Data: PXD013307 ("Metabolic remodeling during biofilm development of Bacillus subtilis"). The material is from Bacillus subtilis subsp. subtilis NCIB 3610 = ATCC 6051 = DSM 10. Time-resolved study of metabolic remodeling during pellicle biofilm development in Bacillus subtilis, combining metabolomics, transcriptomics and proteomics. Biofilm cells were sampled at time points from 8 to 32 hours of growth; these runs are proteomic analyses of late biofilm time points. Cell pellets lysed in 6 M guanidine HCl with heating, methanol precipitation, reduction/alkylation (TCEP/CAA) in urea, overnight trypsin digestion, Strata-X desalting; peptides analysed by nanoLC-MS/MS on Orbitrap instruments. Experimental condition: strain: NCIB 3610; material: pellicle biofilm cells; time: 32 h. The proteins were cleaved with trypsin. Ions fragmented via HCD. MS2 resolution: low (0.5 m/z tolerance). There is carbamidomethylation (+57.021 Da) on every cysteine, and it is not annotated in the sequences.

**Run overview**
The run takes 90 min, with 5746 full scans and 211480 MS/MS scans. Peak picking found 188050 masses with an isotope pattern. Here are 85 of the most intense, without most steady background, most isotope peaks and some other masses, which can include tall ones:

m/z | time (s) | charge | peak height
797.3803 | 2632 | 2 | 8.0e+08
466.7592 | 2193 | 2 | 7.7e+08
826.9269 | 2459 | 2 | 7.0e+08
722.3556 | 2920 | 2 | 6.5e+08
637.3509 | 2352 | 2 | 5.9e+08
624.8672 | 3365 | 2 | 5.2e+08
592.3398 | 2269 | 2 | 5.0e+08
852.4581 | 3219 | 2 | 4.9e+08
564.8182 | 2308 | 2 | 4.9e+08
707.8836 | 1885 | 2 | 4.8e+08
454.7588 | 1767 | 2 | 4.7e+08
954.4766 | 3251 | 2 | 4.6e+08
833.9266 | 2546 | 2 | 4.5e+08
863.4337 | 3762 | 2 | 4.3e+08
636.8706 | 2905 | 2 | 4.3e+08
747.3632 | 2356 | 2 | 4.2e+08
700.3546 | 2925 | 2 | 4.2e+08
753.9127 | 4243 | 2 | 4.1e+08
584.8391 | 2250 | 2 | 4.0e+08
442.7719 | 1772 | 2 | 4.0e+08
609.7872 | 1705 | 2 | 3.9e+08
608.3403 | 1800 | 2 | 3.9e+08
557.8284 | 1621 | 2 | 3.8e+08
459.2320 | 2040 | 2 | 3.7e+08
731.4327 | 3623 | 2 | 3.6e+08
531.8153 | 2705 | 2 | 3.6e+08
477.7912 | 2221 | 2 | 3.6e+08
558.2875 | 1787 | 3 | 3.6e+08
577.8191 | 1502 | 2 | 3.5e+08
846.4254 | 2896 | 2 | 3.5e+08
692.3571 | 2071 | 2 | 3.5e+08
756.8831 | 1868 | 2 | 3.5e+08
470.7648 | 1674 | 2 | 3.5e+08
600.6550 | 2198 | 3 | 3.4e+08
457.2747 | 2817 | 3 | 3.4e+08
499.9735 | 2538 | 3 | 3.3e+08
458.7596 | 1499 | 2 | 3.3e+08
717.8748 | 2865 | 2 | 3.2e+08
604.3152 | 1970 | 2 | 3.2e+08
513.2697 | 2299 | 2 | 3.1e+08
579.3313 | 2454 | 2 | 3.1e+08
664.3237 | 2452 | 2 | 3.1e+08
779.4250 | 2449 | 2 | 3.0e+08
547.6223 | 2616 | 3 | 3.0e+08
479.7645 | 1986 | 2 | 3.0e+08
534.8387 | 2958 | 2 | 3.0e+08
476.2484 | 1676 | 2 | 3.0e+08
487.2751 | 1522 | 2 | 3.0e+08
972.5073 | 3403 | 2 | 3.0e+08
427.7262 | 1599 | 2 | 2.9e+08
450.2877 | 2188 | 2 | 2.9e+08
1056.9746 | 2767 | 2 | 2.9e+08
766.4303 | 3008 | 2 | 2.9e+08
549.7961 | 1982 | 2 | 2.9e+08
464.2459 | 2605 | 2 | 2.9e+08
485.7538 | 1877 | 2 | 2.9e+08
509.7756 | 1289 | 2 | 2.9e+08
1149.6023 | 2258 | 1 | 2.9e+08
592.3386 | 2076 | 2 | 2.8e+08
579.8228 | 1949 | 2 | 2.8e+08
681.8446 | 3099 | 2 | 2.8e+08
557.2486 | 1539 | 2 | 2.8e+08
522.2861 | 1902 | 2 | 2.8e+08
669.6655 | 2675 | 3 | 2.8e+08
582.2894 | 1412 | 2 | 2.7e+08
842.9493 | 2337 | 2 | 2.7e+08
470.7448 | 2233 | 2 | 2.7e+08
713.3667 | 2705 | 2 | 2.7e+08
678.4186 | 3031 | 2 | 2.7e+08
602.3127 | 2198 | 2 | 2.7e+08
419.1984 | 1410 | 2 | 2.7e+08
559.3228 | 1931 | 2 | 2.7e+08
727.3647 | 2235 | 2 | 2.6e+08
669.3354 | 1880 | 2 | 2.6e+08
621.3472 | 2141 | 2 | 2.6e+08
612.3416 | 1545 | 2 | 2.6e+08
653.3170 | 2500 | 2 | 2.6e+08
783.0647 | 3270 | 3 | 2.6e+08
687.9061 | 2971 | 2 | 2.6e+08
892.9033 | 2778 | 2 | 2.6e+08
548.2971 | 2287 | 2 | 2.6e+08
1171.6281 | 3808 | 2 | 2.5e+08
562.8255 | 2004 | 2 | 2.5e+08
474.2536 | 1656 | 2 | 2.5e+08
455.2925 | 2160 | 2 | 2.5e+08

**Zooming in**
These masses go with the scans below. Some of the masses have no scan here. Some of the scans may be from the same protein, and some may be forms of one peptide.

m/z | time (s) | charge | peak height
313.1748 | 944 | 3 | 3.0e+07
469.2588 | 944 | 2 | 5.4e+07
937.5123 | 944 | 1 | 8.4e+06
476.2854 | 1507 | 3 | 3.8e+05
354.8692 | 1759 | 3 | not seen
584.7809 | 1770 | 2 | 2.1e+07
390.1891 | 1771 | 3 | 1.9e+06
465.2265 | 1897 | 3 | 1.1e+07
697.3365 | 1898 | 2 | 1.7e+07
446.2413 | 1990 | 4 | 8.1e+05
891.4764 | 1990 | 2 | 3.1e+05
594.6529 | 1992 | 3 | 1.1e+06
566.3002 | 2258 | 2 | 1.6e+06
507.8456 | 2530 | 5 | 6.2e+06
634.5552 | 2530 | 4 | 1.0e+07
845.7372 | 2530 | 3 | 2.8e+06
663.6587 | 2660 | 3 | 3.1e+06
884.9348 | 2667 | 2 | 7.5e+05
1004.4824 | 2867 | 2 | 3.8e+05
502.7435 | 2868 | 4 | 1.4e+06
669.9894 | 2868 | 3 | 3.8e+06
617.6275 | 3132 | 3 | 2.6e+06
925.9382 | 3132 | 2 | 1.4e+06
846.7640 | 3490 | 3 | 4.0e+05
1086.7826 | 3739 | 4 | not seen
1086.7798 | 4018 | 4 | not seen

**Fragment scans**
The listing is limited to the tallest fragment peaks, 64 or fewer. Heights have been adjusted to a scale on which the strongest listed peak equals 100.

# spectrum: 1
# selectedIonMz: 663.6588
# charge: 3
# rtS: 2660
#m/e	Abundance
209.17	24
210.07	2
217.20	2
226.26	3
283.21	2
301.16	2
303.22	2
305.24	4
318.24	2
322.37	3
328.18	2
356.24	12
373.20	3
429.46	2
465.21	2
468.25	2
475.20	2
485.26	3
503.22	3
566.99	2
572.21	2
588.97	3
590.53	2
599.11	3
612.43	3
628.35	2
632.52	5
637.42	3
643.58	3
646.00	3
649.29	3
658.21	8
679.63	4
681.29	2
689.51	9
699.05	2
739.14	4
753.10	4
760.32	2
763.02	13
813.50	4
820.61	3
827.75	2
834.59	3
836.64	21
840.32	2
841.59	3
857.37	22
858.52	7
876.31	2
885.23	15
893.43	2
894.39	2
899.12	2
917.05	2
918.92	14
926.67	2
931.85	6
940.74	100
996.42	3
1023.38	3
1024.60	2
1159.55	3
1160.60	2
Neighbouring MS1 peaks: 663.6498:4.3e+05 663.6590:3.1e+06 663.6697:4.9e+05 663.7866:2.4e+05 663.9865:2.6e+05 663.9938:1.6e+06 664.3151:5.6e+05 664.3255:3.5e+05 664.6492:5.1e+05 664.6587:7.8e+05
Candidate peptides: {"HT[Dehydrated]PFFSNYRPQFYFR": "90%"}
Protein: Elongation factor Tu (tuf, P33166)
Fragment assignments:
- 305.24: y2-NH3
- 322.37: y2
- 429.46: y6++
- 465.21: b4
- 485.26: y3
- 566.99: b9++
- 588.97: y8++
- 612.43: b5
- 632.52: y4
- 646.00: y9++
- 679.63: b11++
- 689.51: y10++
- 753.10: b12++
- 763.02: y11++
- 813.50: b7
- 834.59: b13++
- 836.64: y12++
- 857.37: y6
- 858.52: y6 isotope
- 885.23: y13++

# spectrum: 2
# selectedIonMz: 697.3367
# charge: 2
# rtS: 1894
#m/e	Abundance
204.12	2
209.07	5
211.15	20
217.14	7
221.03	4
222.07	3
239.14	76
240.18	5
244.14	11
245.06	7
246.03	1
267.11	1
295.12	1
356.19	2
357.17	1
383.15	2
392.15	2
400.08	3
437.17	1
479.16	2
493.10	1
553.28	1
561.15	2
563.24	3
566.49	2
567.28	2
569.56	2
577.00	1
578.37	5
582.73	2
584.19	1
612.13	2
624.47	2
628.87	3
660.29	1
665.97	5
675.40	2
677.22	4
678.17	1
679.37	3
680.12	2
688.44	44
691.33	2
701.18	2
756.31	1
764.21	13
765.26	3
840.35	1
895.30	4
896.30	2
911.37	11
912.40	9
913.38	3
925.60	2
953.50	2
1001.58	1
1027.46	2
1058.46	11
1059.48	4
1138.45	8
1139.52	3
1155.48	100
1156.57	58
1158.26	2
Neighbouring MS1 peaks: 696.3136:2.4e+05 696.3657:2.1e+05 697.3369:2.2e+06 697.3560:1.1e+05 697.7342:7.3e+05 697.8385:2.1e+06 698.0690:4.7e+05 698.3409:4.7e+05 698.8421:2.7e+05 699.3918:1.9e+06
Candidate peptides: {"HTPFFSNYRPQ": "99%"}
Protein: Elongation factor Tu (tuf, P33166)
Fragment assignments:
- 211.15: a2
- 221.03: b2-H2O
- 239.14: b2
- 244.14: y2
- 400.08: y3
- 563.24: y4
- 578.37: y9++
- 628.87: y10++
- 677.22: y5
- 678.17: y5 isotope
- 688.44: parent-H2O++
- 764.21: y6
- 765.26: y6 isotope
- 911.37: y7
- 1058.46: y8
- 1059.48: y8 isotope
- 1138.45: y9-NH3
- 1139.52: y9-NH3 isotope
- 1155.48: y9
- 1156.57: y9 isotope

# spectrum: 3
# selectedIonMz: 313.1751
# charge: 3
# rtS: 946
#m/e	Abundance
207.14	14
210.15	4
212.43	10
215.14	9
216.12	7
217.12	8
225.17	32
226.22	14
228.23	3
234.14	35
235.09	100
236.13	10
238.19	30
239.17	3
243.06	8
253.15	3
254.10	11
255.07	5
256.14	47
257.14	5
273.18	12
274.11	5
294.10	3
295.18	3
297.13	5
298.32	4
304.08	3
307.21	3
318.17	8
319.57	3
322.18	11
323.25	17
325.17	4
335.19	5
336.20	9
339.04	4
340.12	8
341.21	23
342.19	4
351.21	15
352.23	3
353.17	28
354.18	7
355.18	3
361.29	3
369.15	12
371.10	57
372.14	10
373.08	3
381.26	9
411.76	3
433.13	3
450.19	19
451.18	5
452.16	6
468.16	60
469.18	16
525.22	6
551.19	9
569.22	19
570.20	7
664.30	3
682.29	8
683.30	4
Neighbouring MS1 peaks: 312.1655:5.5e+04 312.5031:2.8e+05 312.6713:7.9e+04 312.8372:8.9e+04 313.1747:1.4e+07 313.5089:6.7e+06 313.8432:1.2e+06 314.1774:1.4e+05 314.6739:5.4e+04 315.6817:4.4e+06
Candidate peptides: {"PGTITPHSK": "99%"}
Protein: Elongation factor Tu (tuf, P33166)
Fragment assignments:
- 234.14: y2
- 235.09: y4++
- 256.14: b3
- 353.17: y3-H2O or b7++
- 369.15: b4
- 371.10: y3
- 372.14: y3 isotope
- 450.19: y4-H2O
- 452.16: b5-H2O
- 468.16: y4
- 469.18: y4 isotope
- 551.19: y5-H2O
- 569.22: y5
- 570.20: y5 isotope
- 682.29: y6
- 683.30: y6 isotope

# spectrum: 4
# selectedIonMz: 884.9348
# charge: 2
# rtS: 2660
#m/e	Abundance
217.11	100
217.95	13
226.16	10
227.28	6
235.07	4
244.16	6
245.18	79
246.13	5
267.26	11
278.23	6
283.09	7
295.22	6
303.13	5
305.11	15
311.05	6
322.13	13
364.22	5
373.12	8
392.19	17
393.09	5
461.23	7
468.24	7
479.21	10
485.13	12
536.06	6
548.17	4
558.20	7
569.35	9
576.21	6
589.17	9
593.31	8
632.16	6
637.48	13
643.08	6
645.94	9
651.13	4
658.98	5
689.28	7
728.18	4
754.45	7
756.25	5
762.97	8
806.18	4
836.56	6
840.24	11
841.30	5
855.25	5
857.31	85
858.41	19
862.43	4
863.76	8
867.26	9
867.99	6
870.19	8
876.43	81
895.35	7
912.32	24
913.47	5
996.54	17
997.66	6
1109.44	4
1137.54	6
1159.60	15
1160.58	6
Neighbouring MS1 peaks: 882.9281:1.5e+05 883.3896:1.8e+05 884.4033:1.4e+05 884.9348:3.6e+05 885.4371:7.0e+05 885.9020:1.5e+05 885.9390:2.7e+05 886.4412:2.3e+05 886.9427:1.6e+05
Against scan 1, this peptide measures about 220.10 Da lighter. Shared peaks include that scan's y3, y4, y6, y8++, y9++, y10++, y11++ and y12++. Shifted by that mass, divided by the ion's charge: that scan's b4 to 245.18 (b2 here), b5 to 392.19 (b3 here), b7 to 593.31 (b5 here), b11++ to 569.35 (b9++ here).
Candidate peptides: {"PFFSNYRPQFYFR": "99%"}
Protein: Elongation factor Tu (tuf, P33166)
Fragment assignments:
- 217.11: a2
- 245.18: b2
- 305.11: y2-NH3
- 322.13: y2
- 364.22: a3
- 392.19: b3
- 393.09: b3 isotope
- 461.23: b4-H2O
- 468.24: y3-NH3
- 479.21: b4
- 485.13: y3
- 569.35: b9++
- 576.21: b5-NH3
- 589.17: y8++
- 593.31: b5
- 632.16: y4
- 645.94: y9++
- 689.28: y10++
- 756.25: b6
- 762.97: y11++
- 836.56: y12++
- 840.24: y6-NH3
- 841.30: y6-NH3 isotope
- 857.31: y6
- 858.41: y6 isotope
- 895.35: b7-NH3
- 912.32: b7
- 913.47: b7 isotope
- 996.54: y7-NH3
- 997.66: y7-NH3 isotope
- 1137.54: b9
- 1159.60: y8-NH3
- 1160.58: y8-NH3 isotope

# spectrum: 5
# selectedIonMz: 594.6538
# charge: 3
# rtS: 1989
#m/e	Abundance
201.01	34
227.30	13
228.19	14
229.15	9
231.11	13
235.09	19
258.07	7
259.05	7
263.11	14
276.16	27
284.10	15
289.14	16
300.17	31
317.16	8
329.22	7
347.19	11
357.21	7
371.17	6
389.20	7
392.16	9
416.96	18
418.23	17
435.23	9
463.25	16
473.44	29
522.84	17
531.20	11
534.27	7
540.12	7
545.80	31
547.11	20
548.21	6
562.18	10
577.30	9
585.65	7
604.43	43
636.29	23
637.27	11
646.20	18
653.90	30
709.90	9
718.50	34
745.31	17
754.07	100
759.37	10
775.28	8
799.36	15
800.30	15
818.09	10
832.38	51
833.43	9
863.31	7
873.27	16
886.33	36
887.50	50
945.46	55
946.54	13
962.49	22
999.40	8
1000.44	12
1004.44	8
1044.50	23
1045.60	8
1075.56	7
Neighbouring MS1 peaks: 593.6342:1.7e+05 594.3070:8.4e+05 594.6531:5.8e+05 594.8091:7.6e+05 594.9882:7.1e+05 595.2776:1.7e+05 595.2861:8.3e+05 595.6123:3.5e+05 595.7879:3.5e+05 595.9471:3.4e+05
Candidate peptides: {"FKAEVYVLSK[Butyryl]EEGGR": "30%"}
Protein: Elongation factor Tu (tuf, P33166), if the peptide is right
Fragment assignments:
- 258.07: b2-H2O
- 276.16: b2
- 289.14: y3
- 329.22: b3-H2O
- 347.19: b3
- 416.96: y7++
- 418.23: y4
- 473.44: y8++
- 522.84: y9++
- 545.80: y14+++
- 547.11: y5
- 548.21: y5 isotope
- 604.43: y10++
- 653.90: y11++
- 718.50: y12++
- 745.31: y6
- 754.07: y13++
- 818.09: y14++
- 832.38: y7
- 833.43: y7 isotope
- 945.46: y8
- 946.54: y8 isotope
- 1044.50: y9
- 1045.60: y9 isotope

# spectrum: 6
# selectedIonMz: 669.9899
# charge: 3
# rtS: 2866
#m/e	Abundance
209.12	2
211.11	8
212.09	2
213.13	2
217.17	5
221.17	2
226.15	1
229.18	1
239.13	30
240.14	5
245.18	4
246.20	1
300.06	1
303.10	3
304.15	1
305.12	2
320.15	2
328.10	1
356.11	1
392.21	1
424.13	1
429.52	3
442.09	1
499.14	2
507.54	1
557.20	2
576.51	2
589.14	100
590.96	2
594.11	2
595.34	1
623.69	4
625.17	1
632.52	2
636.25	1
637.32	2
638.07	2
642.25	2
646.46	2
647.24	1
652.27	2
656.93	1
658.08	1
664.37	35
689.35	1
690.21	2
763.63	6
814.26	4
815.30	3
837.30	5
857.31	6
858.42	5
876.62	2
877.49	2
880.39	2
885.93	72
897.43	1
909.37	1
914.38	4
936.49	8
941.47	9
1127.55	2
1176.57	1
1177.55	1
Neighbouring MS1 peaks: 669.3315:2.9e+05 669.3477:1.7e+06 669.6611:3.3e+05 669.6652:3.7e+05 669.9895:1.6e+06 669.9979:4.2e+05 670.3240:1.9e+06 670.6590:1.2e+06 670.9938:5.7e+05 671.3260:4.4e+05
Against scan 1, this peptide measures about 18.99 Da heavier. Shared peaks include that scan's y4, y6, y6++, y8++ and y9++.
Candidate peptides: {"HTPFFSN[Deamidated]YRPQFYFR": "90%"}
Protein: Elongation factor Tu (tuf, P33166)
Fragment assignments:
- 211.11: a2
- 239.13: b2
- 429.52: y6++
- 589.14: y8++
- 590.96: y13+++
- 632.52: y4
- 646.46: y9++
- 664.37: parent-H2O+++
- 690.21: y10++
- 763.63: y11++
- 814.26: b7-H2O
- 857.31: y6
- 876.62: y13-H2O++

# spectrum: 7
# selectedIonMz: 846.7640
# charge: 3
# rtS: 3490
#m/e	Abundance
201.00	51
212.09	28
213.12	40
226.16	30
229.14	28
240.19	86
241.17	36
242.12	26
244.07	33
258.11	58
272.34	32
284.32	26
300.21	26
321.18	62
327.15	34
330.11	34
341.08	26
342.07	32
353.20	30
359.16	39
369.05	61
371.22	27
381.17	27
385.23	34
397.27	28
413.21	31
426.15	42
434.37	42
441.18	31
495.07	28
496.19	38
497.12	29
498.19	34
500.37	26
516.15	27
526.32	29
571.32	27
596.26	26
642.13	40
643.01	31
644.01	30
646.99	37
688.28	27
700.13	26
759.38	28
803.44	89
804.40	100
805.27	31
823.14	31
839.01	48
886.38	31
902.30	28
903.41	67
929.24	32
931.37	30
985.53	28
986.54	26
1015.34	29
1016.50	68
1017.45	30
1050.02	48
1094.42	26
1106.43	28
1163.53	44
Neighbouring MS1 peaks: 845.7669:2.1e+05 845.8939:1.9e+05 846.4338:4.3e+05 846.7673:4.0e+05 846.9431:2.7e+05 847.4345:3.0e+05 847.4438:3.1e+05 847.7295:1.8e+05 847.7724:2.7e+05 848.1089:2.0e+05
Candidate peptides: unassigned

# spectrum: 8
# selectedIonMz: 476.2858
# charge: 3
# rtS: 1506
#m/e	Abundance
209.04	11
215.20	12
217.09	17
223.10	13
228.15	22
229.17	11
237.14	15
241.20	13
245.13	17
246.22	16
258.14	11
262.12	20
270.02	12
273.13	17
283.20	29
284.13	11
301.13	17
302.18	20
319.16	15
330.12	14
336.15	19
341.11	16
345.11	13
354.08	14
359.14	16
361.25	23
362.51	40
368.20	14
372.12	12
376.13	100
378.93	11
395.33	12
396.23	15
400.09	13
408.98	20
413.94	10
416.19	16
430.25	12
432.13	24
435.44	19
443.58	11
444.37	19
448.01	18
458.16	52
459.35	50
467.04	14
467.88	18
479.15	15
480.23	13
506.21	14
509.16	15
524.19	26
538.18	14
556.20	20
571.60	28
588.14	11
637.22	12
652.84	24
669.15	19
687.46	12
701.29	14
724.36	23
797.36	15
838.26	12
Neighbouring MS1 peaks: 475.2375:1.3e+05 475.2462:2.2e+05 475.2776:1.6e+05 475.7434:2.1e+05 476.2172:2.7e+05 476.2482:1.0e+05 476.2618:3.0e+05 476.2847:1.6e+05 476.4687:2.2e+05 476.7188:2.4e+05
Candidate peptides: not identified

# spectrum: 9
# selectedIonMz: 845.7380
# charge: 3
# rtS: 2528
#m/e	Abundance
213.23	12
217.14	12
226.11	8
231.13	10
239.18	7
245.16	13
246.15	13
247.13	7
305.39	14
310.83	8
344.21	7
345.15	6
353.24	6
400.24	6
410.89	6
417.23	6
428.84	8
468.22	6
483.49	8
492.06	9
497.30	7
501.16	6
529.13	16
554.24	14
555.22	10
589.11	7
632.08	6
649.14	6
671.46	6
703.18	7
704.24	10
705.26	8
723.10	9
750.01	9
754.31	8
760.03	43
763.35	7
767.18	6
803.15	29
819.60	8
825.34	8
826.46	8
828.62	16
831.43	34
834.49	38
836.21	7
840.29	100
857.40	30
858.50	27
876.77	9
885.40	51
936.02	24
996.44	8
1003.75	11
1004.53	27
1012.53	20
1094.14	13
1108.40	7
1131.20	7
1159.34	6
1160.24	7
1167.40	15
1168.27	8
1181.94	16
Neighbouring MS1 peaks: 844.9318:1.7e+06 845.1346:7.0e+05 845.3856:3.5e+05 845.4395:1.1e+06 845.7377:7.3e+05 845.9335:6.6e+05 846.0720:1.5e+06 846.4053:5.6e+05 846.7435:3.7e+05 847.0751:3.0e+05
Against scan 1, the neutral mass is about 546.24 Da heavier. Recurring here: that scan's y4, y6 and y13++.
Candidate peptides: {"EEGGRHTPFFSNYRPQFYFR": "90%"}
Protein: Elongation factor Tu (tuf, P33166)
Fragment assignments:
- 231.13: a2
- 468.22: y3-NH3
- 501.16: a5
- 529.13: b5
- 632.08: y4
- 649.14: b6-NH3
- 760.03: y18+++ or y5
- 767.18: b7
- 857.40: y6
- 885.40: y13++
- 996.44: y7-NH3
- 1003.75: y15++

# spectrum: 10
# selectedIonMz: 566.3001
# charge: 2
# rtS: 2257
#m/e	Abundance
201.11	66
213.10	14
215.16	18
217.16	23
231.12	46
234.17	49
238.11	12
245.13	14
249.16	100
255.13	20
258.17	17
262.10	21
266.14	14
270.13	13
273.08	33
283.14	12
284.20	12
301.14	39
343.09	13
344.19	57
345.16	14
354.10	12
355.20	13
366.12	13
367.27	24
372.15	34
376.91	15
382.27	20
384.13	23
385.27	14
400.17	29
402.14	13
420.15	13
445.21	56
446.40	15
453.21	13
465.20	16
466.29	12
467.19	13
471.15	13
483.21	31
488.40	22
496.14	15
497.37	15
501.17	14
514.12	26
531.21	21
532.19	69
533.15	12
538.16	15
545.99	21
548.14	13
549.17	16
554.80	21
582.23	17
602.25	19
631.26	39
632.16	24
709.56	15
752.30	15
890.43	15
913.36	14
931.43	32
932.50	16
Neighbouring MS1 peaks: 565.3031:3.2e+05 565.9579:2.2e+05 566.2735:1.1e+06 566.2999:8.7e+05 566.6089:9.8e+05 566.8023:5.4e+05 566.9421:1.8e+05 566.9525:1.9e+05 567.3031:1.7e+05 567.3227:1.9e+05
Candidate peptides: {"TVGSGVVST[Dehydrated]ITE": "35%", "TVGSGVVSTIT[Dehydrated]E": "25%", "TVGSGVVS[Dehydrated]TITE": "15%", "TVGSGVVSTITE[Dehydrated]": "15%"}
Localization is not certain.
Protein: Elongation factor Tu (tuf, P33166)
Fragment assignments under the best match:
- 201.11: b2
- 231.12: y2-H2O
- 249.16: y2
- 258.17: b3
- 344.19: y3-H2O
- 345.16: b4
- 384.13: b5-H2O
- 402.14: b5
- 445.21: y4
- 446.40: y4 isotope
- 483.21: b6-H2O
- 501.17: b6
- 532.19: y5
- 533.15: y5 isotope
- 582.23: b7-H2O
- 631.26: y6
- 752.30: b9-H2O
- 931.43: y10
- 932.50: y10 isotope

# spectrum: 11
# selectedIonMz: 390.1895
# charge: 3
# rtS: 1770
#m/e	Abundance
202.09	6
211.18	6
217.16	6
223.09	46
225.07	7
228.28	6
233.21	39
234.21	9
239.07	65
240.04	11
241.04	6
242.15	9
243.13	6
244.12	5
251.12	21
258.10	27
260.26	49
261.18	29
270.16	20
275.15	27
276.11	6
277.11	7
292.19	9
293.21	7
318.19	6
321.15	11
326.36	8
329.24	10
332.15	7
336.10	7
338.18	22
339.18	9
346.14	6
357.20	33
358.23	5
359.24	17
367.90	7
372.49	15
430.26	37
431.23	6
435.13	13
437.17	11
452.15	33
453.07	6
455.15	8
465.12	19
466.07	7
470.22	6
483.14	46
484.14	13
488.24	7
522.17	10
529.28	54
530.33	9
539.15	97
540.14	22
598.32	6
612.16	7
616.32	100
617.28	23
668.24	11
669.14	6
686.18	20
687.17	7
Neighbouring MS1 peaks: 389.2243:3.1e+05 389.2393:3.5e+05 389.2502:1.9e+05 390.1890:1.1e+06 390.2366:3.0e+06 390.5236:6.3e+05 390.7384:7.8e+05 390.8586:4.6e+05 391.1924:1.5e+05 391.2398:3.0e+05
Against scan 2, this peptide measures about 225.11 Da lighter. Shared peaks include that scan's b2. Shifted by that mass: scan 2's y4 to 338.18 (y2 here), y5 to 452.15 (y3 here), y6 to 539.15 (y4 here), y7 to 686.18 (y5 here).
Candidate peptides: {"HTPFFSNYR": "99%"}
Protein: Elongation factor Tu (tuf, P33166)
Fragment assignments:
- 233.21: b4-H2O++
- 239.07: b2
- 242.15: b4++
- 270.16: y4++
- 336.10: b3
- 338.18: y2
- 359.24: b6++
- 435.13: y3-NH3
- 452.15: y3
- 453.07: y3 isotope
- 483.14: b4
- 484.14: b4 isotope
- 522.17: y4-NH3
- 539.15: y4
- 540.14: y4 isotope
- 668.24: y5-H2O
- 669.14: y5-H2O isotope
- 686.18: y5
- 687.17: y5 isotope

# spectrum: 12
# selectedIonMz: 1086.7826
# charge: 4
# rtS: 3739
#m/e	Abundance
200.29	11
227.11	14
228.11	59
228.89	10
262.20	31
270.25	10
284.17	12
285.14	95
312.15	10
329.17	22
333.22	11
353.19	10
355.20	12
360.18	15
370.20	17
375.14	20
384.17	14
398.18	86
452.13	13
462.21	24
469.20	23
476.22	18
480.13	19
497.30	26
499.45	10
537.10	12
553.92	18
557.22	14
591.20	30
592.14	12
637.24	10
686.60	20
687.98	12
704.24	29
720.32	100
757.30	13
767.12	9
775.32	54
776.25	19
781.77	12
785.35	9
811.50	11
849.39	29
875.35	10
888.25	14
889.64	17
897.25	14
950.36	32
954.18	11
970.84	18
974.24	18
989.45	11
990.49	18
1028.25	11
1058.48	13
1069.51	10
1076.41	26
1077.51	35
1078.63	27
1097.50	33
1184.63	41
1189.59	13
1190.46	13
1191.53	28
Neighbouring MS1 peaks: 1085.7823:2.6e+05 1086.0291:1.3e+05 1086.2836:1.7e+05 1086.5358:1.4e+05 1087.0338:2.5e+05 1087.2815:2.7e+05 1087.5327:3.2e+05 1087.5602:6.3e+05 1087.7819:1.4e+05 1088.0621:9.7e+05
Candidate peptides: {"TTDVTGIIHLPEGVEMVM[Oxidation]PGDNTEM[Oxidation]NVELISTIAIEEGTR": "45%", "TTDVTGIIHLPEGVEM[Oxidation]VMPGDNTEM[Oxidation]NVELISTIAIEEGTR": "25%", "TTDVTGIIHLPEGVEM[Oxidation]VM[Oxidation]PGDNTEMNVELISTIAIEEGTR": "20%"}
Localization is not certain.
Protein: Elongation factor Tu (tuf, P33166)
Fragment assignments under the best match:
- 333.22: y3
- 462.21: y4
- 557.22: b6-H2O
- 591.20: y5
- 592.14: y5 isotope
- 704.24: y6
- 757.30: y7-H2O
- 775.32: y7
- 776.25: y7 isotope
- 989.45: y9
- 1058.48: y10-H2O
- 1076.41: y10
- 1189.59: y11

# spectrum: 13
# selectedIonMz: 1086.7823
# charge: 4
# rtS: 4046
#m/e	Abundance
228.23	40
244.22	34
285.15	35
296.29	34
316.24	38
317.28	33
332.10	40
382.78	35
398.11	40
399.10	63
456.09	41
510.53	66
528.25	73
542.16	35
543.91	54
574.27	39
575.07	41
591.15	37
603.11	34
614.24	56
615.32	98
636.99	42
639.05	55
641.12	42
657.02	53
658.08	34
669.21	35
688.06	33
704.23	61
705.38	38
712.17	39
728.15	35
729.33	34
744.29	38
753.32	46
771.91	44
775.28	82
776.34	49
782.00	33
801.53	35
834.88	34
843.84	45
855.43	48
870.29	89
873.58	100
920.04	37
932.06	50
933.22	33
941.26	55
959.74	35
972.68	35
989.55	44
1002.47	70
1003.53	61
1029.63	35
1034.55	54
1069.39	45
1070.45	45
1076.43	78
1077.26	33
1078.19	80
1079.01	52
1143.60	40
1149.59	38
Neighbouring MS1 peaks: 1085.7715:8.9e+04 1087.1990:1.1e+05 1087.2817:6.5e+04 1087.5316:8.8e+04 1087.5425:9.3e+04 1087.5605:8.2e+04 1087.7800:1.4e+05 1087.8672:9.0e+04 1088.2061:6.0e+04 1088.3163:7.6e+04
Candidate peptides: {"TTDVTGIIHLPEGVEM[Oxidation]VM[Oxidation]PGDNTEMNVELISTIAIEEGTR": "40%", "TTDVTGIIHLPEGVEM[Oxidation]VMPGDNTEM[Oxidation]NVELISTIAIEEGTR": "35%", "TTDVTGIIHLPEGVEMVM[Oxidation]PGDNTEM[Oxidation]NVELISTIAIEEGTR": "15%"}
Localization is not certain.
Protein: Elongation factor Tu (tuf, P33166)
Fragment assignments under the best match:
- 575.07: b6 or b11++
- 591.15: y5
- 704.23: y6
- 775.28: y7
- 776.34: y7 isotope
- 782.00: b15++
- 855.43: b16++
- 989.55: y9
- 1076.43: y10
- 1077.26: y10 isotope

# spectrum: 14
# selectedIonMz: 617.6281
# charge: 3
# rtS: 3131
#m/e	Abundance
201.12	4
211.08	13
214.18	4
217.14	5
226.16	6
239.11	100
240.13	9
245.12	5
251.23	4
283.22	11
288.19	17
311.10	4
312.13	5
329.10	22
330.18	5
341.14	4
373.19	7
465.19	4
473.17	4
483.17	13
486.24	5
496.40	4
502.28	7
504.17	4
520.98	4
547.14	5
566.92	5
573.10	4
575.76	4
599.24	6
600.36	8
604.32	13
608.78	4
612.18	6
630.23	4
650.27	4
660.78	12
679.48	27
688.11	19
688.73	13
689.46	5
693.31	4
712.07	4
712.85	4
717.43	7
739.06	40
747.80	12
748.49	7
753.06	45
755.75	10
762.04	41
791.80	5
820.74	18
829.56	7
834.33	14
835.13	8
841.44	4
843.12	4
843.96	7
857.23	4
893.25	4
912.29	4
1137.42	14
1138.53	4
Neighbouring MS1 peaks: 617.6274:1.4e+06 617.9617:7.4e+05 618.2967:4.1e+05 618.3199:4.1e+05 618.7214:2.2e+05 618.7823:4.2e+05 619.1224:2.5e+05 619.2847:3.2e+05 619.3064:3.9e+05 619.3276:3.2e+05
Candidate peptides: {"HTPFFSNYRPQFYF": "99%"}
Protein: Elongation factor Tu (tuf, P33166)
Fragment assignments:
- 211.08: a2
- 239.11: b2
- 311.10: y2-H2O
- 329.10: y2
- 465.19: b4-H2O
- 483.17: b4
- 575.76: b9++
- 604.32: y4
- 630.23: b5
- 679.48: b11-H2O++
- 688.11: b11++
- 717.43: b6
- 753.06: b12-H2O++
- 762.04: b12++
- 834.33: b13-H2O++

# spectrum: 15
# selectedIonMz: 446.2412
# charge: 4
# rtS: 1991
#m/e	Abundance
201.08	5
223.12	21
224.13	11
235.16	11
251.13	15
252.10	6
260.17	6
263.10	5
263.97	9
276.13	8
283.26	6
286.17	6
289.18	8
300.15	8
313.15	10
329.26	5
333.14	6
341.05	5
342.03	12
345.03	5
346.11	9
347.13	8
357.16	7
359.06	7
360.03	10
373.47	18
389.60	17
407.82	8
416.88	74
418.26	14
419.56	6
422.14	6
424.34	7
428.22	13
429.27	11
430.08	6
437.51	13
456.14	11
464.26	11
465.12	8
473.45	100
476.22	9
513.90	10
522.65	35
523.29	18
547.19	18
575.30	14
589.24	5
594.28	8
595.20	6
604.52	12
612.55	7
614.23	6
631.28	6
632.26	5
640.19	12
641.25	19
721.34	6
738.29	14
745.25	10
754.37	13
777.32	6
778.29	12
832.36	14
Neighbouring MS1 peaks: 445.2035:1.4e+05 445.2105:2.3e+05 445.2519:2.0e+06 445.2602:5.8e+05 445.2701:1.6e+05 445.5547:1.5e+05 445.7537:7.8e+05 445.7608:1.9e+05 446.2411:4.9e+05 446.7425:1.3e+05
Candidate peptides: {"FKAEVYVLSK[Butyryl]EEGGR": "85%"}
Protein: Elongation factor Tu (tuf, P33166)
Fragment assignments:
- 276.13: b2
- 289.18: y3
- 416.88: y7++
- 418.26: y4
- 473.45: y8++
- 476.22: b4
- 522.65: y9++
- 547.19: y5
- 575.30: b5
- 604.52: y10++
- 721.34: b6-NH3
- 738.29: b6
- 745.25: y6
- 754.37: y13++
- 832.36: y7

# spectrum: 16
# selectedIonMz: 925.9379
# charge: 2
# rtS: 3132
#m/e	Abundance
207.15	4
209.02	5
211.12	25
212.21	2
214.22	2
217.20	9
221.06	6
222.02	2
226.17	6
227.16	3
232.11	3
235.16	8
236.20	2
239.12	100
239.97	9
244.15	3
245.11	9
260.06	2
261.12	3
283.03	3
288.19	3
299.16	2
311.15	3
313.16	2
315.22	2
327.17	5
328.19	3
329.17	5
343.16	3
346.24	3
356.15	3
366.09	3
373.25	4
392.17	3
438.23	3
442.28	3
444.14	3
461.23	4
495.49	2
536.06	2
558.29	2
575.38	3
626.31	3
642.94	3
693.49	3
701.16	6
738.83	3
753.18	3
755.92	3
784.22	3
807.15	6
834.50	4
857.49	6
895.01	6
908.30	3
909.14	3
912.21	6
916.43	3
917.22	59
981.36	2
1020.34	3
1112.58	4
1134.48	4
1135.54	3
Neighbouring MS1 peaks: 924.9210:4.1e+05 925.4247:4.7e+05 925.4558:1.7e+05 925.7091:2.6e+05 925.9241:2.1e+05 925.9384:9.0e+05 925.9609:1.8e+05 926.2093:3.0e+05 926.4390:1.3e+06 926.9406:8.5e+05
Candidate peptides: {"HTPFFSNYRPQFYF": "90%"}
Protein: Elongation factor Tu (tuf, P33166)
Fragment assignments:
- 211.12: a2
- 221.06: b2-H2O
- 239.12: b2
- 311.15: y2-H2O
- 329.17: y2
- 917.22: parent-H2O++
- 1134.48: y8
- 1135.54: y8 isotope

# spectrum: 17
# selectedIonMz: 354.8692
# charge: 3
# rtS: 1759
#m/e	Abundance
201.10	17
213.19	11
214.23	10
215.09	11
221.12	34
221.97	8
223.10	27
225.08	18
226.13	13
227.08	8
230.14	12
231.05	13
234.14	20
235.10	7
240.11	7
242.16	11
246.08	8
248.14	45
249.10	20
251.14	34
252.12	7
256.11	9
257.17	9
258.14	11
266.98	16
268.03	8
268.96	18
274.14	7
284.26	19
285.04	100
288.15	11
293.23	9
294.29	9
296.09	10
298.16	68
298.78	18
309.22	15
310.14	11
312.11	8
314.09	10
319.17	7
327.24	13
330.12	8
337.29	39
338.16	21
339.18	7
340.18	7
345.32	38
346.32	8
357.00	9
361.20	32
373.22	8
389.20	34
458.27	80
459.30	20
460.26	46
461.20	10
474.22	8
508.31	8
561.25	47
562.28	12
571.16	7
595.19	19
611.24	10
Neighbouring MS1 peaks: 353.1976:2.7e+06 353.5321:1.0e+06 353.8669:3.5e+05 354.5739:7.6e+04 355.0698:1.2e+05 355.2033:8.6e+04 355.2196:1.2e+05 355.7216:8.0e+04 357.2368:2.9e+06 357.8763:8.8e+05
Candidate peptides: none found

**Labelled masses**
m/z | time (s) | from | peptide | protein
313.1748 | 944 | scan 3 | PGTITPHSK | tuf
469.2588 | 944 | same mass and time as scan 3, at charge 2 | PGTITPHSK | tuf
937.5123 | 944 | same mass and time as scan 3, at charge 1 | PGTITPHSK | tuf
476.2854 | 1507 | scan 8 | unknown | -
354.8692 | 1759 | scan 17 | unknown | -
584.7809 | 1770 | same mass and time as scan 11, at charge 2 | HTPFFSNYR | tuf
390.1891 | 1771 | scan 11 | HTPFFSNYR | tuf
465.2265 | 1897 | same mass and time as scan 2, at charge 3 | HTPFFSNYRPQ | tuf
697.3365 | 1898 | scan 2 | HTPFFSNYRPQ | tuf
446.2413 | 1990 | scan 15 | FKAEVYVLSK[Butyryl]EEGGR | tuf
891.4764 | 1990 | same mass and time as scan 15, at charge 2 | FKAEVYVLSK[Butyryl]EEGGR | tuf
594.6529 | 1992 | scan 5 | FKAEVYVLSK[Butyryl]EEGGR (only a guess) | tuf, if the peptide is right
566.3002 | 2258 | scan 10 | TVGSGVVST[Dehydrated]ITE (site uncertain) | tuf
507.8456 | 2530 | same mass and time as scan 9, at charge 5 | EEGGRHTPFFSNYRPQFYFR | tuf
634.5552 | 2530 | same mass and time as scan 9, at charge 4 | EEGGRHTPFFSNYRPQFYFR | tuf
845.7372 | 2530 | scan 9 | EEGGRHTPFFSNYRPQFYFR | tuf
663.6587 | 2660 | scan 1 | HT[Dehydrated]PFFSNYRPQFYFR | tuf
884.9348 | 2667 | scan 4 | PFFSNYRPQFYFR | tuf
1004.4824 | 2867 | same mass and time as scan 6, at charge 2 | HTPFFSN[Deamidated]YRPQFYFR | tuf
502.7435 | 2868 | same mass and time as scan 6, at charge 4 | HTPFFSN[Deamidated]YRPQFYFR | tuf
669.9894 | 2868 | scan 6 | HTPFFSN[Deamidated]YRPQFYFR | tuf
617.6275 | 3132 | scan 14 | HTPFFSNYRPQFYF | tuf
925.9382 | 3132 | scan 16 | HTPFFSNYRPQFYF | tuf
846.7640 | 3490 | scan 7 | unknown | -
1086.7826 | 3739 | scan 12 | TTDVTGIIHLPEGVEMVM[Oxidation]PGDNTEM[Oxidation]NVELISTIAIEEGTR (site uncertain) | tuf
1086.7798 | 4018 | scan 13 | TTDVTGIIHLPEGVEM[Oxidation]VM[Oxidation]PGDNTEMNVELISTIAIEEGTR (site uncertain) | tuf

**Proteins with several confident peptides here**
- Scans 1, 2, 3, 4, 6, 9, 10, 11, 12, 13, 14, 15 and 16: 10 peptides of Elongation factor Tu (tuf, P33166). These scans cover residues 298-376 and 385-396 of its 396 residues. Scan 5 may belong here too.